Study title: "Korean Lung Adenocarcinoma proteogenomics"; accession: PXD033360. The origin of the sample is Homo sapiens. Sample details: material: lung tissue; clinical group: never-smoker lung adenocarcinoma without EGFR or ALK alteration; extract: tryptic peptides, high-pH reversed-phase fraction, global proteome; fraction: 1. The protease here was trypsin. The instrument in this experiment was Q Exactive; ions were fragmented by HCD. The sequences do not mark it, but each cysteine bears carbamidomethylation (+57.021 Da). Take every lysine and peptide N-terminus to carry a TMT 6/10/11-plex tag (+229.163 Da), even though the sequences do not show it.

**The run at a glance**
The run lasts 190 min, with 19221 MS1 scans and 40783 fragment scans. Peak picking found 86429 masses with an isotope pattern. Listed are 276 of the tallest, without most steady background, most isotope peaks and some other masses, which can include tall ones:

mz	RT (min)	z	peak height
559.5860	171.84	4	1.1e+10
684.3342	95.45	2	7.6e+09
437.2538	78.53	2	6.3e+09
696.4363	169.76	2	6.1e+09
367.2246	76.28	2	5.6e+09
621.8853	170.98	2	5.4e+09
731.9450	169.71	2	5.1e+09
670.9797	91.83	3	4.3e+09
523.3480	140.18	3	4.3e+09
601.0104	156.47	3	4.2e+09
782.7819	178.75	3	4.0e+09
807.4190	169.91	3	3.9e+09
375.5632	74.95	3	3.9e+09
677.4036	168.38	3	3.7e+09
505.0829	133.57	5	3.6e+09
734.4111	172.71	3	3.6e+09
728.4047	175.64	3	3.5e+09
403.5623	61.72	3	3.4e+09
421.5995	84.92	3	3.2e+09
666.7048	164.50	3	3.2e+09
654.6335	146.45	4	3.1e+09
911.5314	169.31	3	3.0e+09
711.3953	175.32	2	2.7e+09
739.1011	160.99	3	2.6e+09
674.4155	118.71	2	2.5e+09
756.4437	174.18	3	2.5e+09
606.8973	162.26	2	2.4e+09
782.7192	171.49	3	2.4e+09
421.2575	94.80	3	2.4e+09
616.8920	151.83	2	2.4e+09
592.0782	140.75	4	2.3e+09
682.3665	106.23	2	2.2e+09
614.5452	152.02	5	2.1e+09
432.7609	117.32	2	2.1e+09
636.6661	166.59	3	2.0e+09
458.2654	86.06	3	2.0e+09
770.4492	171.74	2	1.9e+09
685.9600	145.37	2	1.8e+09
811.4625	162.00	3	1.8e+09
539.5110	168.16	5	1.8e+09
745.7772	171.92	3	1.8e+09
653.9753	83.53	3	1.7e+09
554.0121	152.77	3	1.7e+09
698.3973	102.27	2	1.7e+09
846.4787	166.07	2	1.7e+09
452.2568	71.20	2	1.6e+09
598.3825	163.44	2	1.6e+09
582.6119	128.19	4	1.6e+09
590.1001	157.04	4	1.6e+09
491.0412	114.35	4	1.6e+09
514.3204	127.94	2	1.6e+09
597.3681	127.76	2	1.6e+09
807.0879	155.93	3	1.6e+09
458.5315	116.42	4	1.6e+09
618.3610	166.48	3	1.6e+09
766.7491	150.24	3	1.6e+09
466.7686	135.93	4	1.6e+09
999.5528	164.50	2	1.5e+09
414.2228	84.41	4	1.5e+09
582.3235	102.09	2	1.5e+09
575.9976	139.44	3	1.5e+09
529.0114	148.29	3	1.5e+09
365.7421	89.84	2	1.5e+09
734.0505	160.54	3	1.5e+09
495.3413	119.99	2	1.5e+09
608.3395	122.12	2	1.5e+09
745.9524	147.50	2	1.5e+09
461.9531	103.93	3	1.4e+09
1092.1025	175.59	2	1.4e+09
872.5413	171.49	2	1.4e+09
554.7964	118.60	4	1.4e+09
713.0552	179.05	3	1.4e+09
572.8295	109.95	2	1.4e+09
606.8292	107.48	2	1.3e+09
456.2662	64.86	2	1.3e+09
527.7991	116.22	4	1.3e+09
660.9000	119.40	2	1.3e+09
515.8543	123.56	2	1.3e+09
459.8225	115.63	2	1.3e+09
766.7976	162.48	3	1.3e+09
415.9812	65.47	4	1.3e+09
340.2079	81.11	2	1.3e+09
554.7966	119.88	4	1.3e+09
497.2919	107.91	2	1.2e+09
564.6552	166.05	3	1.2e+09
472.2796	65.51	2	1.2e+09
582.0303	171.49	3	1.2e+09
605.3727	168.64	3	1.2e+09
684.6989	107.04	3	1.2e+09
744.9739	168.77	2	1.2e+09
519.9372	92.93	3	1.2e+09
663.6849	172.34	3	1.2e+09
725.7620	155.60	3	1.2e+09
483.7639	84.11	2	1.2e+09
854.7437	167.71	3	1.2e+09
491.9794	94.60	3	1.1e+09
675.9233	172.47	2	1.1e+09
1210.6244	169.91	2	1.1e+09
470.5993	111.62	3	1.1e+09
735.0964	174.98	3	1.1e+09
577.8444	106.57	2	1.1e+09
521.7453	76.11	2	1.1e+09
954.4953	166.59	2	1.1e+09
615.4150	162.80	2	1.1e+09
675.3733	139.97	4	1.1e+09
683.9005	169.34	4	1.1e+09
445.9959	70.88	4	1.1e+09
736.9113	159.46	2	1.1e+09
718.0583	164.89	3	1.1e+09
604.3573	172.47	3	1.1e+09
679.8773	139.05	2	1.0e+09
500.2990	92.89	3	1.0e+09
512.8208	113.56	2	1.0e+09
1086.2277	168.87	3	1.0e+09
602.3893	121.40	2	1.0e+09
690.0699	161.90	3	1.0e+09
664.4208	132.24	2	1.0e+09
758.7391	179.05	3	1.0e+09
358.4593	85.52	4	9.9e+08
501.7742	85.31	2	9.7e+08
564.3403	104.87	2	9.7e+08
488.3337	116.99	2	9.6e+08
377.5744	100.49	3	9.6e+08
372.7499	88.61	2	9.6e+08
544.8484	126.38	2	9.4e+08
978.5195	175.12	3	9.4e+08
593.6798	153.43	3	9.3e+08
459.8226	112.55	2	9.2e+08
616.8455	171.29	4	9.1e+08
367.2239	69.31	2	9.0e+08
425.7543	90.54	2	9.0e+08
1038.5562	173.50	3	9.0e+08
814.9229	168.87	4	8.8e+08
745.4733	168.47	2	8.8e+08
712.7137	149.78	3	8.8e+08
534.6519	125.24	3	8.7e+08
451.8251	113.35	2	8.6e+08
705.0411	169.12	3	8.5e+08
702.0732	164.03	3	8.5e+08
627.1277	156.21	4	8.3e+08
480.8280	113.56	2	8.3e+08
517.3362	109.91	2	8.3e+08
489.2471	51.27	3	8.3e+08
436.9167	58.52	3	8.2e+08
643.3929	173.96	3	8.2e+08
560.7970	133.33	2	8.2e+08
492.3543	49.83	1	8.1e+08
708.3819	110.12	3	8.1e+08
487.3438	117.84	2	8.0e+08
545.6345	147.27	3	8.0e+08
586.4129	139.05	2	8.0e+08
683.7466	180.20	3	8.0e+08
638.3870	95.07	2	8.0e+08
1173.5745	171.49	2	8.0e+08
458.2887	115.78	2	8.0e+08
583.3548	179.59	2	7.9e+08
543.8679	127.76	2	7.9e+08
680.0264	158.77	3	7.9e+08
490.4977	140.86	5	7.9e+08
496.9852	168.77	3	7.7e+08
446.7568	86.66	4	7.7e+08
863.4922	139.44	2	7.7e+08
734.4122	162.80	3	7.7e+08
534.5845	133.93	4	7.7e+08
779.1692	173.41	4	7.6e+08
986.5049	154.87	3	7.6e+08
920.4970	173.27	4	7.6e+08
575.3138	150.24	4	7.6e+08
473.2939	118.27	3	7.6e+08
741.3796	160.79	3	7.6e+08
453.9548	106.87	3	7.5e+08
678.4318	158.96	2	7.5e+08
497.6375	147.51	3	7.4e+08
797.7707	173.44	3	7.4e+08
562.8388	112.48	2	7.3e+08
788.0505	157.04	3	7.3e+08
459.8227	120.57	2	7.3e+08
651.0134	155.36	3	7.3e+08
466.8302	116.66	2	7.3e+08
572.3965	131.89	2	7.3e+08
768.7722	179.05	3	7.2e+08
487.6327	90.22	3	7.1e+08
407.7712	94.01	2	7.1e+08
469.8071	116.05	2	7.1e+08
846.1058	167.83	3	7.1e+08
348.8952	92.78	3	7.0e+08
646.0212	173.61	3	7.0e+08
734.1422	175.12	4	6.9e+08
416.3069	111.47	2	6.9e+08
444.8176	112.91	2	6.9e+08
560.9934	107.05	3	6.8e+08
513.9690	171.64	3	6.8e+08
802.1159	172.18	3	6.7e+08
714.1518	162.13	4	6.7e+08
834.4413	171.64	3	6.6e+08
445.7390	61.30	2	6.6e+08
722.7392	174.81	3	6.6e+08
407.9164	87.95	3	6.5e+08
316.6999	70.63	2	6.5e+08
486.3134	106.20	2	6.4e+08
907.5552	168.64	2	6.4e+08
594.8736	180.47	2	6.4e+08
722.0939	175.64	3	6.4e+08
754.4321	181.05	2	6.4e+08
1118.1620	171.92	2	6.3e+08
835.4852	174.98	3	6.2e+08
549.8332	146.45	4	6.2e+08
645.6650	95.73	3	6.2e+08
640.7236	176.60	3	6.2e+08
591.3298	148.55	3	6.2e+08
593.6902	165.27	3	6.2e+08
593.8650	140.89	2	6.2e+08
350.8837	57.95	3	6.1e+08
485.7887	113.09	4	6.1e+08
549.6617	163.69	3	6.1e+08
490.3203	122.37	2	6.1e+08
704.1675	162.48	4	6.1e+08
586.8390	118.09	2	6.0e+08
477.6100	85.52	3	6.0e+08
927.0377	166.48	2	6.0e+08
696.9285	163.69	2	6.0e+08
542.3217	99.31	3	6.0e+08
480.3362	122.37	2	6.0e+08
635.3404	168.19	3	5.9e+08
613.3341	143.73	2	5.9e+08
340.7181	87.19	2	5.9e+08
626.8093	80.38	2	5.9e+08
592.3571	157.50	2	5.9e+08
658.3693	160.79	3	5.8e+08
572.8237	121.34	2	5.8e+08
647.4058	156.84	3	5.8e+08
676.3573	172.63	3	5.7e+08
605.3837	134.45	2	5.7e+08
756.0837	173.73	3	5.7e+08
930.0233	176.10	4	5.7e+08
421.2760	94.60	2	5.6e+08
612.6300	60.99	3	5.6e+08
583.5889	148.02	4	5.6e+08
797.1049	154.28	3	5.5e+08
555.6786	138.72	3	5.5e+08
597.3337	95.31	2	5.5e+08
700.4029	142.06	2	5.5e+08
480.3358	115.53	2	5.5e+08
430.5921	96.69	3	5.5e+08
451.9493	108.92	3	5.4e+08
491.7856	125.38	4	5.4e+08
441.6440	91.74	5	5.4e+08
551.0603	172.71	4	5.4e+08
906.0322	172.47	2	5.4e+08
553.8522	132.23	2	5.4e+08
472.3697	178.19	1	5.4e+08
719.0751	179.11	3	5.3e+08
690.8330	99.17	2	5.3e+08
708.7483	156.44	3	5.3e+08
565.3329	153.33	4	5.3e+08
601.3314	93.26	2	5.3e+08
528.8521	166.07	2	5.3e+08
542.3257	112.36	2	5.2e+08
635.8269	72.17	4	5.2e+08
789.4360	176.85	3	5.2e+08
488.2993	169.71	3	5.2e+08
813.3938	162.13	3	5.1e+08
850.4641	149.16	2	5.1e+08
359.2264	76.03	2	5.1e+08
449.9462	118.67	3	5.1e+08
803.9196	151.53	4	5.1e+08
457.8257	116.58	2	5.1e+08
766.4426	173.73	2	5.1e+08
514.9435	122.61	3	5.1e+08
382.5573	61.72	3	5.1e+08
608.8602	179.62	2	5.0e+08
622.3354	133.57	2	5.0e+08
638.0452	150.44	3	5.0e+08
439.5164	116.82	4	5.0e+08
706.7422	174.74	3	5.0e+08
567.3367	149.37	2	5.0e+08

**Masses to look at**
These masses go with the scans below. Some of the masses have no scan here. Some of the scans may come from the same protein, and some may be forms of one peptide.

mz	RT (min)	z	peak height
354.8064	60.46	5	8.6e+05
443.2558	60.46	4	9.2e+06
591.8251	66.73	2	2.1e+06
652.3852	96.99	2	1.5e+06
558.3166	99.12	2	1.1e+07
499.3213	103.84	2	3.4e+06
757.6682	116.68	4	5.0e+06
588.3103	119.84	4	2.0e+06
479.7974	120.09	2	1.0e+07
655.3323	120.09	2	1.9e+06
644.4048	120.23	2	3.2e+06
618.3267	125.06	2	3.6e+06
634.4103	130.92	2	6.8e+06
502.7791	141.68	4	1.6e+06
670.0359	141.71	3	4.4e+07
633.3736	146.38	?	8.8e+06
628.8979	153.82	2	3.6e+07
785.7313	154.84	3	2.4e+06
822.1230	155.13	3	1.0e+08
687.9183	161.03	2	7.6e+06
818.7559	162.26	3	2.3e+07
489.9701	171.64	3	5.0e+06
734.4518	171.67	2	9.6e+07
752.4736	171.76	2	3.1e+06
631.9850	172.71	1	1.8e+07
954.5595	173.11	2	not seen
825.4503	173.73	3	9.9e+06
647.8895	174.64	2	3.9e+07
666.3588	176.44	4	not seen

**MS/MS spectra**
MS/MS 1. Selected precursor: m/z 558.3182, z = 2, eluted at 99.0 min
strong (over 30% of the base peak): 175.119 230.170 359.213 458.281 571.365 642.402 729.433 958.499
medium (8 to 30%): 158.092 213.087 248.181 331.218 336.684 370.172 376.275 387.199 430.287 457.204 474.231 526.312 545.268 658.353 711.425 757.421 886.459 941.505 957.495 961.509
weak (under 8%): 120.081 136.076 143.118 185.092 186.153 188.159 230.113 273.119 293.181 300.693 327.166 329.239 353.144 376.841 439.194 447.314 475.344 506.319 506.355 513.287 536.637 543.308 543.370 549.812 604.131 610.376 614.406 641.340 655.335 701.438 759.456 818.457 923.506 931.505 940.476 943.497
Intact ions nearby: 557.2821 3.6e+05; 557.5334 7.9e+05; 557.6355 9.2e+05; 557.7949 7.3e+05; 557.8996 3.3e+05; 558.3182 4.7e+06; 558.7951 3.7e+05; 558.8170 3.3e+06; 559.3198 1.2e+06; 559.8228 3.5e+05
Interpreted peaks: y1 +R (175.12), y3 +PD (387.20), y4 +S (474.23), y5 +A (545.27), y6 +L (658.35), y7 +V (757.42), b1 +E (359.21), b2 +V (458.28), b3 +L (571.37), b4 +A (642.40), b5 +S (729.43), b7 +PD (941.51), y1-NH3 (158.09), y2-NH3 (273.12), y3-NH3 (370.17), y4-NH3 (457.20), b5-H2O (711.43), b7-H2O (923.51), a1 (331.22), a2 (430.29), a3 (543.37), a4 (614.41), a5 (701.44), int. SP (185.09), int. PD (213.09), whole tag (230.17)
Likeliest peptide: EVLASPDR (almost certain)

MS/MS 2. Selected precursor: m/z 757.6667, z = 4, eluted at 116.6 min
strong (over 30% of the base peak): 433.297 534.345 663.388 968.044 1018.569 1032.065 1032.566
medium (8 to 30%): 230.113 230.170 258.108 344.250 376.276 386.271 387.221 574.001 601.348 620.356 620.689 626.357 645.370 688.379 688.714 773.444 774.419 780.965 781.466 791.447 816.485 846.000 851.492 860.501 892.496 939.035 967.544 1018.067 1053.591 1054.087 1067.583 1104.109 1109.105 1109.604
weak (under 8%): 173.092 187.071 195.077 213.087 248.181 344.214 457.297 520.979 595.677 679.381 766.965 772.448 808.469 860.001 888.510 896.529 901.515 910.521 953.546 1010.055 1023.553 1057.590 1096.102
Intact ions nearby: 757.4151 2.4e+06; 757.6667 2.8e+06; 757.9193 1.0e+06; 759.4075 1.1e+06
Interpreted peaks: y1 +K (376.28), y2 +G (433.30), y3 +T (534.35), y4 +E (663.39), y5 +Q (791.45), y6 +T (892.50), b1 +R (386.27), b12²⁺ (780.97), b12³⁺ (520.98), b13²⁺ +A (816.49), b14²⁺ +S (860.00), b15²⁺ +T (910.52), b16²⁺ +G (939.04), b16³⁺ (626.36), b17²⁺ +G (967.54), b17³⁺ (645.37), b18²⁺ +E (1032.07), b18³⁺ (688.38), b19²⁺ +A (1067.58), y5-NH3 (774.42), y5-H2O²⁺ (387.22), b12-NH3²⁺ (772.45), b14-NH3²⁺ (851.49), b15-H2O²⁺ (901.52), b18-NH3²⁺ (1023.55), b20-H2O²⁺ (1109.11), b20-NH3²⁺ (1109.60), int. AT (173.09), int. GE (187.07), int. TQ (230.11), int. QE (258.11), whole tag (230.17), b18³⁺+i (688.71), b12²⁺+i (781.47), b14²⁺+i (860.50), b17²⁺+i (968.04), b18²⁺+i (1032.57)
Likeliest peptide: RPLPFAPRPAVEASTGGEATQETGK picked at isotope +2 (almost certain)

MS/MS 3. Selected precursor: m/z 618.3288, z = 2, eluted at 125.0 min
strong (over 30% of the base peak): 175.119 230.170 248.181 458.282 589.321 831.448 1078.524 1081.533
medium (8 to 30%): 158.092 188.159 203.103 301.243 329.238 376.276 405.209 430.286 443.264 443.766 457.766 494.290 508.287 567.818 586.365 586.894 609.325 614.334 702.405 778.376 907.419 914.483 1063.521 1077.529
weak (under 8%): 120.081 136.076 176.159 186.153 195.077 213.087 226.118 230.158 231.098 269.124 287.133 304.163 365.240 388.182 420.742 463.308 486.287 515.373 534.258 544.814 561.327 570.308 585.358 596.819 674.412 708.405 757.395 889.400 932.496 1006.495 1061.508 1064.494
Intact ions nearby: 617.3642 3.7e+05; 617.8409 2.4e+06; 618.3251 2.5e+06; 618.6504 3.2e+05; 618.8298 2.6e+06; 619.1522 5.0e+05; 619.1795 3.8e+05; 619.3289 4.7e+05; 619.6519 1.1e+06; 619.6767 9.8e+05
Interpreted peaks: y1 +R (175.12), y2 +E (304.16), y3 +T (405.21), y6 +MLE (778.38), y7 +E (907.42), b1 +V (329.24), b2 +E (458.28), b3 +M (589.32), b4 +L (702.41), b5 +E (831.45), b6 +T (932.50), y1-NH3 (158.09), y2-NH3 (287.13), y3-NH3 (388.18), y7-H2O (889.40), b6-H2O (914.48), a1 (301.24), a2 (430.29), a3 (561.33), a4 (674.41), precursor-H2O²⁺ (609.33), int. ET-CO (203.10), int. ET-H2O (213.09), int. ET (231.10), whole tag (230.17)
Likeliest peptide: VEMLETER (almost certain)

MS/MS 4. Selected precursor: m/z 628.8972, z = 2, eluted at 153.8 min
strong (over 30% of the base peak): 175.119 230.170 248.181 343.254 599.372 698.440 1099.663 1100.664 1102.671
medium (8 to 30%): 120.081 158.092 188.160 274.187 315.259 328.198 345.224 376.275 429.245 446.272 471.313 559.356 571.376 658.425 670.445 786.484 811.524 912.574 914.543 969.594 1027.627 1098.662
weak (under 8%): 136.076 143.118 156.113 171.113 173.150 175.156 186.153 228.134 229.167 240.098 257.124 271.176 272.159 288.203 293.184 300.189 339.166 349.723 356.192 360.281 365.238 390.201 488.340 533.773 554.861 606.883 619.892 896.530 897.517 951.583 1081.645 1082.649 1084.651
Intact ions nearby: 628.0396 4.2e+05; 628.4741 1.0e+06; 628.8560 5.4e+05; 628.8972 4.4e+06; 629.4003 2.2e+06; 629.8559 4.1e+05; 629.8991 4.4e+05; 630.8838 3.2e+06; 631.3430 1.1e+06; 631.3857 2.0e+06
Interpreted peaks: y1 +R (175.12), y2 +L (288.20), y3 +G (345.22), y4 +T (446.27), y5 +L (559.36), y6 +V (658.43), y7 +Q (786.48), y8 +Q (914.54), b1 +L (343.25), b2 +Q (471.31), b3 +Q (599.37), b4 +V (698.44), b5 +L (811.52), b6 +T (912.57), b7 +G (969.59), y1-NH3 (158.09), y2-NH3 (271.18), y3-NH3 (328.20), y4-NH3 (429.25), y8-H2O (896.53), y8-NH3 (897.52), b7-H2O (951.58), a1 (315.26), a3 (571.38), a4 (670.45), precursor-H2O²⁺ (619.89), int. GL-CO (143.12), int. GL (171.11), int. QV (228.13), int. QQ (257.12), int. LTG (272.16), int. QQV (356.19), whole tag (230.17)
Likeliest peptide: LQQVLTGLR (almost certain)

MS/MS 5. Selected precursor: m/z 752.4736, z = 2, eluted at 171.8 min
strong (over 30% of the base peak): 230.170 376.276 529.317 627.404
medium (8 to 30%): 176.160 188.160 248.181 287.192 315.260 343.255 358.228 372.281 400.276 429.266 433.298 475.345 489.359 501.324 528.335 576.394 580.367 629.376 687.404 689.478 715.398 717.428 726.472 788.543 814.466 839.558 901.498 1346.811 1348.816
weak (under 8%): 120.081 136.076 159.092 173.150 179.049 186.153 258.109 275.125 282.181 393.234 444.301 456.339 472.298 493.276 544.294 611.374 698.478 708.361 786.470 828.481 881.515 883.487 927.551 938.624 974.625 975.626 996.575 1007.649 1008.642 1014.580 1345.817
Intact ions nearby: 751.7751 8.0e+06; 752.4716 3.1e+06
Interpreted peaks: y1 +K (376.28), y2 +I (489.36), y3 +S (576.39), y5 +LV (788.54), y6 +W (974.63), b1 +L (343.26), b2 +E (472.30), b3 +G (529.32), b4 +W (715.40), b5 +L (828.48), b6 +V (927.55), b7 +S (1014.58), b7-H2O (996.58), a1 (315.26), a2 (444.30), a3 (501.32), a4 (687.40), immonium W (159.09), whole tag (230.17), y6+i (975.63)
Likeliest peptide: LEGWLVSIK picked at isotope +1 (almost certain)

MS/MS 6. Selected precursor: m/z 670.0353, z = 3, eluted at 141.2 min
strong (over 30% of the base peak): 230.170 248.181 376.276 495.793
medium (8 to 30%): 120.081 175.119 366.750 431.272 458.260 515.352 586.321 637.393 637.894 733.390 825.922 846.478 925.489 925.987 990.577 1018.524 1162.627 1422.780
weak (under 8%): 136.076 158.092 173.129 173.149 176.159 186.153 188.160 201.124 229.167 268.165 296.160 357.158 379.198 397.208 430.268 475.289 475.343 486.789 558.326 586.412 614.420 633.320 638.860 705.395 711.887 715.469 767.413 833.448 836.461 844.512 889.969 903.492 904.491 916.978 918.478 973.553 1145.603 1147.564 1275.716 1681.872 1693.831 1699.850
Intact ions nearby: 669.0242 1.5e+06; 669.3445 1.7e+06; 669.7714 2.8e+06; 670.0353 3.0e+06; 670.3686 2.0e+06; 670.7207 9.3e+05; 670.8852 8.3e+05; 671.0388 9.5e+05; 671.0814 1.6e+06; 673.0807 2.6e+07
Interpreted peaks: y1 +K (376.28), y4²⁺ +TVR (366.75), y5²⁺ +E (431.27), y6 +E (990.58), y6²⁺ (495.79), y8 +GD (1162.63), y9 +L (1275.72), y10 +F (1422.78), y10²⁺ (711.89), y12 +MQ (1681.87), b2 +PM (458.26), b3 +Q (586.32), b4 +F (733.39), b5 +L (846.48), b6 +G (903.49), b7 +D (1018.52), b8 +E (1147.56), y2-NH3 (515.35), y3-NH3 (614.42), y4-NH3 (715.47), y5-NH3 (844.51), y6-NH3 (973.55), y6-H2O²⁺ (486.79), y8-NH3 (1145.60), y11-NH3²⁺ (767.41), a2 (430.27), a3 (558.33), a4 (705.40), int. TV-CO (173.13), int. TV (201.12), immonium F (120.08), whole tag (230.17), b6+i (904.49)
Likeliest peptide: PMQFLGDEETVRK (almost certain)

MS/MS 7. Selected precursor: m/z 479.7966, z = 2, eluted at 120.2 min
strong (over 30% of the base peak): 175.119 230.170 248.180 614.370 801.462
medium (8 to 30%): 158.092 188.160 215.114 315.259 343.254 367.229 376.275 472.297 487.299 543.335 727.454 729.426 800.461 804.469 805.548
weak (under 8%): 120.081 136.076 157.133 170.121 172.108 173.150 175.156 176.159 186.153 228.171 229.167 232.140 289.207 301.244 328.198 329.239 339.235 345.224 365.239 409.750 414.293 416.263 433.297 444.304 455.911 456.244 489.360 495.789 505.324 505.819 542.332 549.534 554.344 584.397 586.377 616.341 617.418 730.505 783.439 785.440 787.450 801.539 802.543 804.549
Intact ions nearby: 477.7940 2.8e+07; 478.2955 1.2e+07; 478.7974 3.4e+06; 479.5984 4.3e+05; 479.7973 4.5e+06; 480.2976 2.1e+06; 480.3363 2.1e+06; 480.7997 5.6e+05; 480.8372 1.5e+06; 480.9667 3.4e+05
Interpreted peaks: y1 +R (175.12), y2 +G (232.14), y3 +L (345.22), y4 +A (416.26), y5 +A (487.30), y6 +E (616.34), b1 +L (343.25), b2 +E (472.30), b3 +A (543.34), b4 +A (614.37), b5 +L (727.45), y1-NH3 (158.09), y2-NH3 (215.11), y3-NH3 (328.20), a1 (315.26), a2 (444.30), a4 (586.38), whole tag (230.17)
Likeliest peptide: LEAALGR (almost certain)

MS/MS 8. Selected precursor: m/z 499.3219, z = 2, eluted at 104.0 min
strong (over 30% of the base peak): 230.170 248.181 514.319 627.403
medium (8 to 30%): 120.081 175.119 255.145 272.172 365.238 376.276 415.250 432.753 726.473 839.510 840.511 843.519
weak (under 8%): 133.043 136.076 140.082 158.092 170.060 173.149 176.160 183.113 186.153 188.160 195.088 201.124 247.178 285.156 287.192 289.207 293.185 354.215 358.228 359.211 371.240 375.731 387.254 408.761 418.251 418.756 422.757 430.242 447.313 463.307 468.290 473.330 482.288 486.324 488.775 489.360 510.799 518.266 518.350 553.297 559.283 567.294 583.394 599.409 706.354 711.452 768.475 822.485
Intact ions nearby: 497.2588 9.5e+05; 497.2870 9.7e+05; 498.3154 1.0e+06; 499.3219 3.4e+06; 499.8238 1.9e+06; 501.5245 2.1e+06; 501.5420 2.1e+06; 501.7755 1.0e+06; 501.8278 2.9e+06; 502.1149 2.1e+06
Interpreted peaks: y1 +R (175.12), y2 +P (272.17), y3 +V (371.24), y5 +VL (583.39), y6 +Q (711.45), b1 +G (287.19), b2 +Q (415.25), b3 +V (514.32), b4 +L (627.40), b5 +V (726.47), y1-NH3 (158.09), y2-NH3 (255.15), y3-NH3 (354.22), a2 (387.25), a3 (486.32), a4 (599.41), whole tag (230.17)
Likeliest peptide: GQVLVPR (almost certain)

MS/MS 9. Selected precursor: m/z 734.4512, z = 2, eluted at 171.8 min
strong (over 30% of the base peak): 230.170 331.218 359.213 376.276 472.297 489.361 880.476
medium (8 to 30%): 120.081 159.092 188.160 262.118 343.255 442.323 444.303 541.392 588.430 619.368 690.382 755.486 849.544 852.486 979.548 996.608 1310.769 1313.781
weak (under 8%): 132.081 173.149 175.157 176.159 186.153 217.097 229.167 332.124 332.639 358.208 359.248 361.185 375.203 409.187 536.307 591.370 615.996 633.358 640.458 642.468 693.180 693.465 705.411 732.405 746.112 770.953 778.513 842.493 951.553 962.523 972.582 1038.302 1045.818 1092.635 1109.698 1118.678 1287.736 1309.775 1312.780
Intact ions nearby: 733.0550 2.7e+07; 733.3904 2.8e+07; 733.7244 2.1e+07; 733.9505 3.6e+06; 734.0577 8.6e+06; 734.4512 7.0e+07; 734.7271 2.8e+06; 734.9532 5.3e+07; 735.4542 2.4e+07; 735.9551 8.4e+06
Interpreted peaks: y1 +K (376.28), y2 +L (489.36), y3 +V (588.43), y5 +NF (849.54), y6 +F (996.61), y7 +I (1109.70), b1 +E (359.21), b2 +I (472.30), b3 +F (619.37), b5 +NF (880.48), b6 +V (979.55), b7 +L (1092.64), y1-NH3 (359.25), b6-NH3 (962.52), a1 (331.22), a2 (444.30), a3 (591.37), a5 (852.49), a6 (951.55), int. FN (262.12), int. NFV (361.19), int. IFN (375.20), int. FNF (409.19), immonium F (120.08), whole tag (230.17)
Likeliest peptide: EIFNFVLK (almost certain)
Likely also present: LVVVDFSATWCGPCK/3 at m/z 733.06, with b2 (442.32), y2 (536.31), b3 (541.39), y3 (633.36), b4 (640.46), y4 (690.38), b5 (755.49)

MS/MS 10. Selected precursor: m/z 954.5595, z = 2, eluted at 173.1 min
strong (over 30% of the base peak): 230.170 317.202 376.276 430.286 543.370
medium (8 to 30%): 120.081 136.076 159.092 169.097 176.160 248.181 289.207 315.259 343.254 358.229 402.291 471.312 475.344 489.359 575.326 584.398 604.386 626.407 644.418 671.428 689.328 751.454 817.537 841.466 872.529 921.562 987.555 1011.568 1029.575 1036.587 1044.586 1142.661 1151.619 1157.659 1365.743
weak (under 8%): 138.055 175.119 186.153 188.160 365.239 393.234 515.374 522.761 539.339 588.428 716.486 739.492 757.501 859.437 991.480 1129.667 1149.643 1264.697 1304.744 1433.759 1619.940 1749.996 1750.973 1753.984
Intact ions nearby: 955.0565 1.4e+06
Interpreted peaks: y1 +K (376.28), y2 +V (475.34), y3 +E (604.39), y4 +F (751.45), y6 +GI (921.56), y7 +D (1036.59), y8 +D (1151.62), y9 +I (1264.70), y10 +T (1365.74), b1 +S (317.20), b2 +I (430.29), b3 +L (543.37), b4 +T (644.42), b5 +I (757.50), b6 +D (872.53), b7 +D (987.56), b8 +G (1044.59), b9 +I (1157.66), b11 +FE (1433.76), b4-H2O (626.41), b5-H2O (739.49), a1 (289.21), a2 (402.29), a3 (515.37), a9 (1129.67), immonium F (120.08), whole tag (230.17)
Likeliest peptide: SILTIDDGIFEVK (almost certain)

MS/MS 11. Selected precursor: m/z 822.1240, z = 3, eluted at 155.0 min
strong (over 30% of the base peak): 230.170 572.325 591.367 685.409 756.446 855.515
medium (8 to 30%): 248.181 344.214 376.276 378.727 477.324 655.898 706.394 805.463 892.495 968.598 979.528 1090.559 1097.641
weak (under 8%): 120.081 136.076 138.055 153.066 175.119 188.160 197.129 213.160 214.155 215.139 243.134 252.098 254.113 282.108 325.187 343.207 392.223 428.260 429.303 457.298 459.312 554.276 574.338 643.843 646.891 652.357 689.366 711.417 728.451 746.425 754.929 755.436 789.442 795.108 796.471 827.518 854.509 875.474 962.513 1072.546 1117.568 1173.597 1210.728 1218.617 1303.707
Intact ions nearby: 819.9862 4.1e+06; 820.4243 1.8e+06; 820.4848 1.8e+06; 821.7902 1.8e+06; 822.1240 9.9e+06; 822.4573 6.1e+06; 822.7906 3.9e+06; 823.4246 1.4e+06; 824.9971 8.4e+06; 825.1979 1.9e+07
Interpreted peaks: y1 +K (376.28), y2 +T (477.32), y3 +N (591.37), y4 +D (706.39), y5 +V (805.46), y6 +S (892.50), y7 +S (979.53), b1 +N (344.21), b2 +L (457.30), b3 +D (572.33), b4 +L (685.41), b5 +A (756.45), b6 +V (855.52), b7 +L (968.60), b8 +E (1097.64), b9 +L (1210.73), y2-H2O (459.31), y3-NH3 (574.34), y4-NH3 (689.37), y6-NH3 (875.47), y8-NH3 (1090.56), y10-CH4SO (1303.71), a2 (429.30), a5 (728.45), a6 (827.52), int. VL (213.16), int. LE-CO (215.14), int. LE (243.13), whole tag (230.17)
Likeliest peptide: NLDLAVLELM[Oxidation]QSSVDNTK (highly likely)

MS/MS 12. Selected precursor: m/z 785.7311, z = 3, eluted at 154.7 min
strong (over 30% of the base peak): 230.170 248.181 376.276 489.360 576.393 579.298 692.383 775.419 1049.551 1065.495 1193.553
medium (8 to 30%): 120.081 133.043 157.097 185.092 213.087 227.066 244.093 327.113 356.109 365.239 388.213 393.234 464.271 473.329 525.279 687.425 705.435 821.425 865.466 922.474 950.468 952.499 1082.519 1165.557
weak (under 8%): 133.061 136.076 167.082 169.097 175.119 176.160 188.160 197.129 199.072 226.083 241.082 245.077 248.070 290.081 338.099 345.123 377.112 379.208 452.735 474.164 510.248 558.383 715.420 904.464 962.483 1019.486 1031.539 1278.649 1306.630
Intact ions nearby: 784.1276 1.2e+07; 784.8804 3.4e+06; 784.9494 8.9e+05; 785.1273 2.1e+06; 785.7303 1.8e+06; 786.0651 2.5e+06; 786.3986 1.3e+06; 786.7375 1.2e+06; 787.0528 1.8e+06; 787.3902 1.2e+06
Interpreted peaks: y1 +K (376.28), y2 +L (489.36), y3 +S (576.39), y4 +E (705.44), y5 +C (865.47), y6 +S (952.50), y7 +P (1049.55), y7²⁺ (525.28), b1 +Y (393.23), b2 +A (464.27), b3 +D (579.30), b4 +L (692.38), b5 +T[Formyl] (821.43), b6 +E (950.47), b7 +D (1065.50), b8 +Q (1193.55), b9 +L (1306.63), y3-H2O (558.38), y4-H2O (687.43), y7-H2O (1031.54), a1 (365.24), a6 (922.47), a8 (1165.56), a9 (1278.65), int. PS-CO (157.10), int. PS-H2O (167.08), int. PS (185.09), int. ED-H2O (227.07), int. DQ (244.09), int. ED (245.08), int. SC (248.07), int. CE (290.08), int. PSC-H2O (327.11), int. PSC (345.12), int. SCE (377.11), int. PSCE (474.16), immonium C(cam) (133.04), immonium Y (136.08), whole tag (230.17)
Likeliest peptide: YADLT[Formyl]EDQLPSCESLK (highly likely)

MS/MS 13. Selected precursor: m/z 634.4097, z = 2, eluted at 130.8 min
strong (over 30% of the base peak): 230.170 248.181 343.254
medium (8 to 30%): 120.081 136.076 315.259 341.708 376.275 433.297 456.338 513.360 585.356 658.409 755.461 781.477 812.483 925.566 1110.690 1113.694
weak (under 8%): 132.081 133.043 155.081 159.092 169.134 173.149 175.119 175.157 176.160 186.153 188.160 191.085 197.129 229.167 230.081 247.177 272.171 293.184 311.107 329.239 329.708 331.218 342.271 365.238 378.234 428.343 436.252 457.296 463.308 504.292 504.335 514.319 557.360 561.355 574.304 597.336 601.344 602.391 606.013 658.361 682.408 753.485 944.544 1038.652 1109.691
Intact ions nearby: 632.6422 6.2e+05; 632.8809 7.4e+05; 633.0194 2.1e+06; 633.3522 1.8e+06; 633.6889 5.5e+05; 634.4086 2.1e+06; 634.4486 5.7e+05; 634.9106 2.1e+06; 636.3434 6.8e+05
Interpreted peaks: y1 +K (376.28), y2 +G (433.30), y3 +A (504.34), y4 +G (561.36), y5 +P (658.41), y5²⁺ (329.71), y6 +P (755.46), y6²⁺ (378.23), y7 +G (812.48), y8 +L (925.57), b1 +L (343.25), b2 +L (456.34), b3 +G (513.36), a1 (315.26), a2 (428.34), int. GP (155.08), whole tag (230.17)
Likeliest peptide: LLGPPGAGK (almost certain)

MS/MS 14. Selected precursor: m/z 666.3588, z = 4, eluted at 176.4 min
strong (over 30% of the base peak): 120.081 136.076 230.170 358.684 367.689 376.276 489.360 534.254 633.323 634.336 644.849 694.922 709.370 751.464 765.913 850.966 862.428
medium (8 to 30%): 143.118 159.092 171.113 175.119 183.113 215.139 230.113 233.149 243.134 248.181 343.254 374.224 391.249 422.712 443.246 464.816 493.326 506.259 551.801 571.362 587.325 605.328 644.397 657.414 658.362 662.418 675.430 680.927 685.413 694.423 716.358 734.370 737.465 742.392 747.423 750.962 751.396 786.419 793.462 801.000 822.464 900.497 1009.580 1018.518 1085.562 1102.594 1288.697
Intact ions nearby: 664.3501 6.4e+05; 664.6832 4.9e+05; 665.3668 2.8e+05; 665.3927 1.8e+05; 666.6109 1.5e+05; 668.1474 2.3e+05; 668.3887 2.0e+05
Interpreted peaks: y1 +K (376.28), y6 (1102.59), y6²⁺ (551.80), y8 +SV (1288.70), y8²⁺ (644.85), y9²⁺ +E (709.37), y10²⁺ +L (765.91), y12²⁺ +GL (850.97), y13²⁺ +V (900.50), b2 +GS (374.22), b3 +C (534.25), b4 +V (633.32), b5 +T (734.37), b6 +Q (862.43), b8 +VG (1018.52), y3-NH3 (662.42), y4-NH3 (793.46), y6-NH3 (1085.56), b5-H2O (716.36), a3 (506.26), a4 (605.33), int. GL-CO (143.12), int. GL (171.11), int. LE-CO (215.14), int. TQ (230.11), int. LE (243.13), immonium F (120.08), immonium Y (136.08), whole tag (230.17)
Likeliest peptide: GSCVTQVGLLESVYEMFRK picked at isotope +1 (almost certain)

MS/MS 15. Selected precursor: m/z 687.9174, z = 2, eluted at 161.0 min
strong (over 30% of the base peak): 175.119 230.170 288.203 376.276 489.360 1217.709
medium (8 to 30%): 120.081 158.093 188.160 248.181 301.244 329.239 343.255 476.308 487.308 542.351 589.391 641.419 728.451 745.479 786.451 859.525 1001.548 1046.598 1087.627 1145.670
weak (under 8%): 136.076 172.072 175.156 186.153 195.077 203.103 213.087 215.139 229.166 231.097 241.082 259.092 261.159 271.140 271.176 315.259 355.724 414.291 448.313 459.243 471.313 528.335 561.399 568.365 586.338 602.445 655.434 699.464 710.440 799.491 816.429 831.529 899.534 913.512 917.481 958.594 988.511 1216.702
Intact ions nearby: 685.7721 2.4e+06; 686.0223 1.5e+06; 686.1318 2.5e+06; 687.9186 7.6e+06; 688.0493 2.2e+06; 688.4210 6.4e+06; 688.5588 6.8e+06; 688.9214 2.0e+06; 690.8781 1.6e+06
Interpreted peaks: y1 +R (175.12), y2 +I (288.20), y7 (786.45), y8 +L (899.53), y9 +F (1046.60), b1 +V (329.24), b2 +F (476.31), b3 +L (589.39), b5 +VG (745.48), b6 +N (859.53), b7 +V (958.59), b8 +E (1087.63), y1-NH3 (158.09), y2-NH3 (271.18), a1 (301.24), a2 (448.31), a3 (561.40), a6 (831.53), int. VGN (271.14), immonium F (120.08), whole tag (230.17)
Likeliest peptide: VFLVGNVEIR (almost certain)

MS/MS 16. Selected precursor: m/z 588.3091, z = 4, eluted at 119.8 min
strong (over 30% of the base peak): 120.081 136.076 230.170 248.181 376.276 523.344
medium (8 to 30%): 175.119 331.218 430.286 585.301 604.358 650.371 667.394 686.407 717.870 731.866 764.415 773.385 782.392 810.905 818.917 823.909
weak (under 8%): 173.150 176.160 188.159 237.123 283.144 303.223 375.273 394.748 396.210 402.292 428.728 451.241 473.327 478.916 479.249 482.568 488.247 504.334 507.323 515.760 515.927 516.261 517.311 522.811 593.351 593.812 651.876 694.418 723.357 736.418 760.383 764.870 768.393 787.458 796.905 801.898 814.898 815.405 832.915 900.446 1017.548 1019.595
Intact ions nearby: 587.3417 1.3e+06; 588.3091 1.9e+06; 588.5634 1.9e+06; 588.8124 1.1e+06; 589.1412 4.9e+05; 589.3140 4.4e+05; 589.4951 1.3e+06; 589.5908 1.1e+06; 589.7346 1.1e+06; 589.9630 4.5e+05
Interpreted peaks: y1 +K (376.28), y2 +F (523.34), y3 +Y (686.41), y4 +T (787.46), y6 +ET (1017.55), b1 +T (331.22), b2 +V (430.29), b3 +Y (593.35), b4 +G (650.37), b5 +N (764.42), b6²⁺ +H (451.24), b7²⁺ +E (515.76), b8²⁺ +R (593.81), b8³⁺ (396.21), b10²⁺ +FE (731.87), b10³⁺ (488.25), b11²⁺ +T (782.39), b12²⁺ +T (832.92), b8-NH3²⁺ (585.30), b10-NH3²⁺ (723.36), b11-H2O²⁺ (773.39), b12-H2O²⁺ (823.91), a1 (303.22), a2 (402.29), a5 (736.42), immonium F (120.08), immonium Y (136.08), whole tag (230.17), b7²⁺+i (516.26)
Likeliest peptide: TVYGNHERFETTYFK (almost certain)

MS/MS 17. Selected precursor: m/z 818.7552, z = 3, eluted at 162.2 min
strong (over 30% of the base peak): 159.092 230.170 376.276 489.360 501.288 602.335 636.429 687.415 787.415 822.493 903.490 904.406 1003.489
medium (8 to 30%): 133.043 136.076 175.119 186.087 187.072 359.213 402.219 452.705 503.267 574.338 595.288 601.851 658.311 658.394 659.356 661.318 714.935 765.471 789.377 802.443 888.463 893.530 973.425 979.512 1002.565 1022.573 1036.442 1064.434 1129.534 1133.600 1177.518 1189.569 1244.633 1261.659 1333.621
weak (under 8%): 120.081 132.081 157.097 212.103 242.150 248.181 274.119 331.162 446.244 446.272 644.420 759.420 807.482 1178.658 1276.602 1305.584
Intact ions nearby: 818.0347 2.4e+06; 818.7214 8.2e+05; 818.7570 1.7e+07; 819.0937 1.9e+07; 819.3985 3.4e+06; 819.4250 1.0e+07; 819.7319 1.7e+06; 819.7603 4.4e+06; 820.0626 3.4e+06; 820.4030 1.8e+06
Interpreted peaks: y1 +K (376.28), y2 +L (489.36), y3 +F (636.43), y4 +E (765.47), y5 +G (822.49), y6 +A (893.53), y7 +E (1022.57), y9 +GV (1178.66), b1 +E (359.21), b2 +S (446.24), b3 +G (503.27), b4 +V (602.34), b5 +G (659.36), b6 +Q (787.42), b7 +T (888.46), b8 +D (1003.49), b9 +W (1189.57), b10 +S (1276.60), b11 +G (1333.62), a4 (574.34), a6 (759.42), int. GV (157.10), int. GQ (186.09), int. GE (187.07), int. WS (274.12), immonium F (120.08), immonium W (159.09), whole tag (230.17)
Likeliest peptide: ESGVGQTDWSGVEAGEFLK (almost certain)

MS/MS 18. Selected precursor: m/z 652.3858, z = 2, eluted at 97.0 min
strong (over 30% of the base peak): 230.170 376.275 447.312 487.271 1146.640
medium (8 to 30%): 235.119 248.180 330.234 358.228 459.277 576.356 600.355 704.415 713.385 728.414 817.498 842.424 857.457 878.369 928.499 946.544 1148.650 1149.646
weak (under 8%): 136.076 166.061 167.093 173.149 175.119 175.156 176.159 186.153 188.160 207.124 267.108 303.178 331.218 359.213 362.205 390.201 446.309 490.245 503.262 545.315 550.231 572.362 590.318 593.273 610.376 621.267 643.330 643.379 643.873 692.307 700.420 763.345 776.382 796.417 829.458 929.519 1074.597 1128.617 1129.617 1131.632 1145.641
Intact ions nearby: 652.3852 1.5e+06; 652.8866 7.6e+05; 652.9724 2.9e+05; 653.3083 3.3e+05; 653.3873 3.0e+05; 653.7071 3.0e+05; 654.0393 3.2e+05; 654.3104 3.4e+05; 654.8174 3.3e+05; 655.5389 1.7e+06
Interpreted peaks: y1 +K (376.28), y2 +A (447.31), y3 +E (576.36), y4 +Q (704.42), y5 +L (817.50), y6 +E (946.54), b1 +Q (358.23), b2 +E (487.27), b3 +L (600.36), b4 +Q (728.41), b5 +E (857.46), b6 +A (928.50), y6-NH3 (929.52), a1 (330.23), a2 (459.28), a3 (572.36), a4 (700.42), a5 (829.46), precursor-H2O²⁺ (643.38), precursor-NH3²⁺ (643.87), whole tag (230.17)
Likeliest peptide: QELQEAK (almost certain)

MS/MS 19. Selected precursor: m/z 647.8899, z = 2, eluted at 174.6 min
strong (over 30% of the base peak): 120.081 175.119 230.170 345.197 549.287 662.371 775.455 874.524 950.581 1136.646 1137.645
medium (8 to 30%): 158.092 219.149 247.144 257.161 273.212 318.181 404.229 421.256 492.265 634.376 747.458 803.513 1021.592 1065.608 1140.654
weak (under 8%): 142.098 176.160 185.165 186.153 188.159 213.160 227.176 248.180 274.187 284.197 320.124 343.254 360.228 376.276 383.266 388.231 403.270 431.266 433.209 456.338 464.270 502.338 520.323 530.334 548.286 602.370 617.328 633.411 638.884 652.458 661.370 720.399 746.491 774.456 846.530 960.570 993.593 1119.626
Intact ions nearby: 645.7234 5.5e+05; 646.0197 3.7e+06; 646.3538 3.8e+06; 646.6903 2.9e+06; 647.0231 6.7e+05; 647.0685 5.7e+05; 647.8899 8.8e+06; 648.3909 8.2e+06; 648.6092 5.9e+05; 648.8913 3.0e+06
Interpreted peaks: y1 +R (175.12), y2 +V (274.19), y3 +F (421.26), y4 +V (520.32), y5 +L (633.41), y6 +L (746.49), y7 +G (803.51), y8 +F (950.58), b1 +D (345.20), b2 +F (492.27), b3 +G (549.29), b4 +L (662.37), b5 +L (775.46), b6 +V (874.52), b7 +F (1021.59), y1-NH3 (158.09), y2-NH3 (257.16), y3-NH3 (404.23), a2 (464.27), a4 (634.38), a5 (747.46), a6 (846.53), a7 (993.59), precursor-H2O²⁺ (638.88), int. LV-CO (185.17), int. LV (213.16), int. VF-CO (219.15), int. LL (227.18), int. VF (247.14), int. GLL (284.20), int. FGL (318.18), int. LVF (360.23), int. GLLV (383.27), int. FGLL (431.27), immonium F (120.08), whole tag (230.17)
Likeliest peptide: DFGLLVFVR (almost certain)

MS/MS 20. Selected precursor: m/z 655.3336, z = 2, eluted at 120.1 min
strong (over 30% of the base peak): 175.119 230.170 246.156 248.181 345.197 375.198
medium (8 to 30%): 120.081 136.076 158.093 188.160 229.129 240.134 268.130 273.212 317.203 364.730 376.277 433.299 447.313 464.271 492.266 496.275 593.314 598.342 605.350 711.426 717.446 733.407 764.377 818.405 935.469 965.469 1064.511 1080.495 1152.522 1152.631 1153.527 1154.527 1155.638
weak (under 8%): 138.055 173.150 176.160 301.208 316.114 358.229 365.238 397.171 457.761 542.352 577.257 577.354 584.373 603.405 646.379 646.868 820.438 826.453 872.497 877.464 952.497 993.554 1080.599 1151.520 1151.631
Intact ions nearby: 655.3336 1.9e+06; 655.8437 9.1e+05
Interpreted peaks: y1 +R (175.12), y2 +A (246.16), y3 +E (375.20), y5 +SD (577.26), y7 +LQ (818.41), y8 +F (965.47), b1 +D (345.20), b2 +F (492.27), b3 +L (605.35), b4 +Q (733.41), b5 +S (820.44), b6 +D (935.47), b7 +E (1064.51), y1-NH3 (158.09), y2-NH3 (229.13), a1 (317.20), a2 (464.27), a3 (577.35), int. DEA (316.11), immonium F (120.08), whole tag (230.17)
Likeliest peptide: DFLQSDEAR (almost certain)

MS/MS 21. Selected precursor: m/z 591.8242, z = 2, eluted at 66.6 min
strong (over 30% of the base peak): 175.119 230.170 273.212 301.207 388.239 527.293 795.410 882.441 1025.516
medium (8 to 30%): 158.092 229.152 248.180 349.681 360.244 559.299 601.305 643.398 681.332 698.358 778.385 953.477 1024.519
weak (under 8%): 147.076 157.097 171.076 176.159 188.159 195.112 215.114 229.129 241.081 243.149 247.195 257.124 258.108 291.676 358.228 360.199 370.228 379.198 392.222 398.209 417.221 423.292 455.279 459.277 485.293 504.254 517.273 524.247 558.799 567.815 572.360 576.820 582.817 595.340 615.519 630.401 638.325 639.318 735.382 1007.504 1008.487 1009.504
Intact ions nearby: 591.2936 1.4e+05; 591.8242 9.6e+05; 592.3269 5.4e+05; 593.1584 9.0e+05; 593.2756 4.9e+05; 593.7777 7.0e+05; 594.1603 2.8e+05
Interpreted peaks: y1 +R (175.12), y4 +GGA (360.20), y5 +G (417.22), y6 +S (504.25), y7 +P (601.31), y8 +P (698.36), y8²⁺ (349.68), y9 +P (795.41), y9²⁺ (398.21), y10 +S (882.44), b1 +A (301.21), b2 +S (388.24), b3 +P (485.29), y1-NH3 (158.09), y2-NH3 (229.13), y8-NH3 (681.33), y9-NH3 (778.39), b2-H2O (370.23), a1 (273.21), a2 (360.24), precursor-H2O²⁺ (582.82), int. PP (195.11), int. SPPP (379.20), whole tag (230.17)
Likeliest peptide: ASPPPSGGGAR (almost certain)

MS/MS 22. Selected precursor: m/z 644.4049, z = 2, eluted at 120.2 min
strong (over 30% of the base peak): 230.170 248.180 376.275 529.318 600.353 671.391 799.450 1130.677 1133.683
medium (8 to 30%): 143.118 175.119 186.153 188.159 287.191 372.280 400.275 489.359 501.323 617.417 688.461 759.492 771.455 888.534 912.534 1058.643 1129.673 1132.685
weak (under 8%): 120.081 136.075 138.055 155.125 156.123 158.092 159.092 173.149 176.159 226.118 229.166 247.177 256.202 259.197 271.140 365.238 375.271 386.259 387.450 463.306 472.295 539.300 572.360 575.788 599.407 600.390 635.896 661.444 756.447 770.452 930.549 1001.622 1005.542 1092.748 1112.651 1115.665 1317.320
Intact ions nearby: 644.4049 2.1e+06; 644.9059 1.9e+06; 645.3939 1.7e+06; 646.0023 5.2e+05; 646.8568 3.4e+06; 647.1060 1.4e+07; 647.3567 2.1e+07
Interpreted peaks: y1 +K (376.28), y2 +I (489.36), y3 +Q (617.42), y4 +A (688.46), y5 +A (759.49), y6 +E (888.53), y7 +L (1001.62), b1 +G (287.19), b2 +L (400.28), b3 +E (529.32), b4 +A (600.35), b5 +A (671.39), b6 +Q (799.45), b7 +I (912.53), y3-H2O (599.41), y3-NH3 (600.39), a1 (259.20), a2 (372.28), a3 (501.32), a4 (572.36), a6 (771.46), precursor-NH3²⁺ (635.90), int. AAQ (271.14), whole tag (230.17)
Likeliest peptide: GLEAAQIK (almost certain)

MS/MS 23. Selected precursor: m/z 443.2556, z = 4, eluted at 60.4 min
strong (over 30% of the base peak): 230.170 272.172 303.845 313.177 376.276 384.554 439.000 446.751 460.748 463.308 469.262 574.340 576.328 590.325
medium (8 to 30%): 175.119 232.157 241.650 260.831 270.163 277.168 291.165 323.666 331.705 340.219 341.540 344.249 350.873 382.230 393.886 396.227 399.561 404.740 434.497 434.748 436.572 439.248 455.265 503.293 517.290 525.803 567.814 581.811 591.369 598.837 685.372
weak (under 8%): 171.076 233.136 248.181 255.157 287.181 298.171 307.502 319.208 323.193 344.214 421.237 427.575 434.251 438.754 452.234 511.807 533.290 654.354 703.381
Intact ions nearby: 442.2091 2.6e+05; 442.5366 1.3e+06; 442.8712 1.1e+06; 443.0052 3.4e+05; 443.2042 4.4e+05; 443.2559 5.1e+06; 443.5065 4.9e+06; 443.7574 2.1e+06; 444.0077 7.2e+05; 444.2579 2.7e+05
Interpreted peaks: y1 +K (376.28), y2 +S (463.31), y2²⁺ (232.16), y3 +Q (591.37), b3²⁺ +RHR (340.22), b4²⁺ +E (404.74), b4³⁺ (270.16), b5²⁺ +E (469.26), b5³⁺ (313.18), b6²⁺ +L (525.80), b6³⁺ (350.87), b7²⁺ +E (590.33), b7³⁺ (393.89), b8²⁺ +Q (654.35), b8³⁺ (436.57), y3-NH3 (574.34), y3-H2O²⁺ (287.18), y4-NH3 (703.38), b3-NH3²⁺ (331.71), b4-NH3²⁺ (396.23), b5-NH3²⁺ (460.75), b6-NH3²⁺ (517.29), b7-NH3²⁺ (581.81), precursor-H2O⁴⁺ (438.75), precursor-NH3⁴⁺ (439.00), whole tag (230.17), precursor-NH3⁴⁺+i (439.25)
Likeliest peptide: RHREELEQSK (almost certain)

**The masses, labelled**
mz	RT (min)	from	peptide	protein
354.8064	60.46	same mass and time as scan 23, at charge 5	RHREELEQSK	NUMA1
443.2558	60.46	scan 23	RHREELEQSK	NUMA1
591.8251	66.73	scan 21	ASPPPSGGGAR	TNKS1BP1
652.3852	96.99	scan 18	QELQEAK	NUMA1
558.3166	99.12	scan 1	EVLASPDR	TNKS1BP1
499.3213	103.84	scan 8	GQVLVPR	NBEAL2
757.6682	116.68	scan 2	RPLPFAPRPAVEASTGGEATQETGK picked at isotope +2	TNKS1BP1
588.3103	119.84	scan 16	TVYGNHERFETTYFK	ACSS2
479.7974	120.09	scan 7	LEAALGR	NBEAL2
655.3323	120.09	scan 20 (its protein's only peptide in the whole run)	DFLQSDEAR	ZNF598 (rests on one peptide)
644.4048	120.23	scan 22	GLEAAQIK	NUMA1
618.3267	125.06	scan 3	VEMLETER	NUMA1
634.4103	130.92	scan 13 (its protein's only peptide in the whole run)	LLGPPGAGK	AK2 (rests on one peptide)
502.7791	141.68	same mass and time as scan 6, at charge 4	PMQFLGDEETVRK	PGAM1 (or a close relative)
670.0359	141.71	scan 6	PMQFLGDEETVRK	PGAM1 (or a close relative)
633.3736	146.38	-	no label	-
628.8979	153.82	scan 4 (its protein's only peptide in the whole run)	LQQVLTGLR	TBCD (rests on one peptide)
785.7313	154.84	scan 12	YADLT[Formyl]EDQLPSCESLK	PGAM1
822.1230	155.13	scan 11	NLDLAVLELM[Oxidation]QSSVDNTK	PRKDC
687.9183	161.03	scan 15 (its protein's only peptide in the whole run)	VFLVGNVEIR	CILP2 (rests on one peptide)
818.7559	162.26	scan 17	ESGVGQTDWSGVEAGEFLK	TNKS1BP1
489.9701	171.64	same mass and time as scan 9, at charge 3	EIFNFVLK	PRKDC
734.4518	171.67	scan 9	EIFNFVLK	PRKDC
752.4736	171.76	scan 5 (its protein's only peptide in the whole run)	LEGWLVSIK picked at isotope +1	POLR1B (rests on one peptide)
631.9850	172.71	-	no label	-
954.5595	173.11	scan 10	SILTIDDGIFEVK	HSPA1A (or a close relative)
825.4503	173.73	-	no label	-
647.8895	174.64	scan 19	DFGLLVFVR	PRKDC
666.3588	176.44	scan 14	GSCVTQVGLLESVYEMFRK picked at isotope +1	PRKDC

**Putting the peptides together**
- Scans 1, 2, 17 and 21: 4 peptides of 182 kDa tankyrase-1-binding protein (TNKS1BP1, Q9C0C2). These scans cover residues 95-119, 174-181, 690-700 and 1252-1270 of its 1729 residues.
- Scans 3, 18, 22 and 23: 4 peptides of Nuclear mitotic apparatus protein 1 (NUMA1, Q14980). These scans cover residues 436-443, 847-853, 1071-1078 and 1380-1389 of its 2115 residues.
- Scans 6 and 12: 2 peptides of Phosphoglycerate mutase 1 (PGAM1, P18669). These scans cover residues 142-157 and 229-241 of its 254 residues. 1 of the peptides could also come from a close relative.
- Scans 7 and 8: 2 peptides of Neurobeachin-like protein 2 (NBEAL2, Q6ZNJ1). These scans cover residues 100-106 and 1625-1631 of its 2754 residues.
- Scans 9, 11, 14 and 19: 4 peptides of DNA-dependent protein kinase catalytic subunit (PRKDC, P78527). These scans cover residues 62-70, 247-254, 1574-1591 and 1789-1807 of its 4128 residues.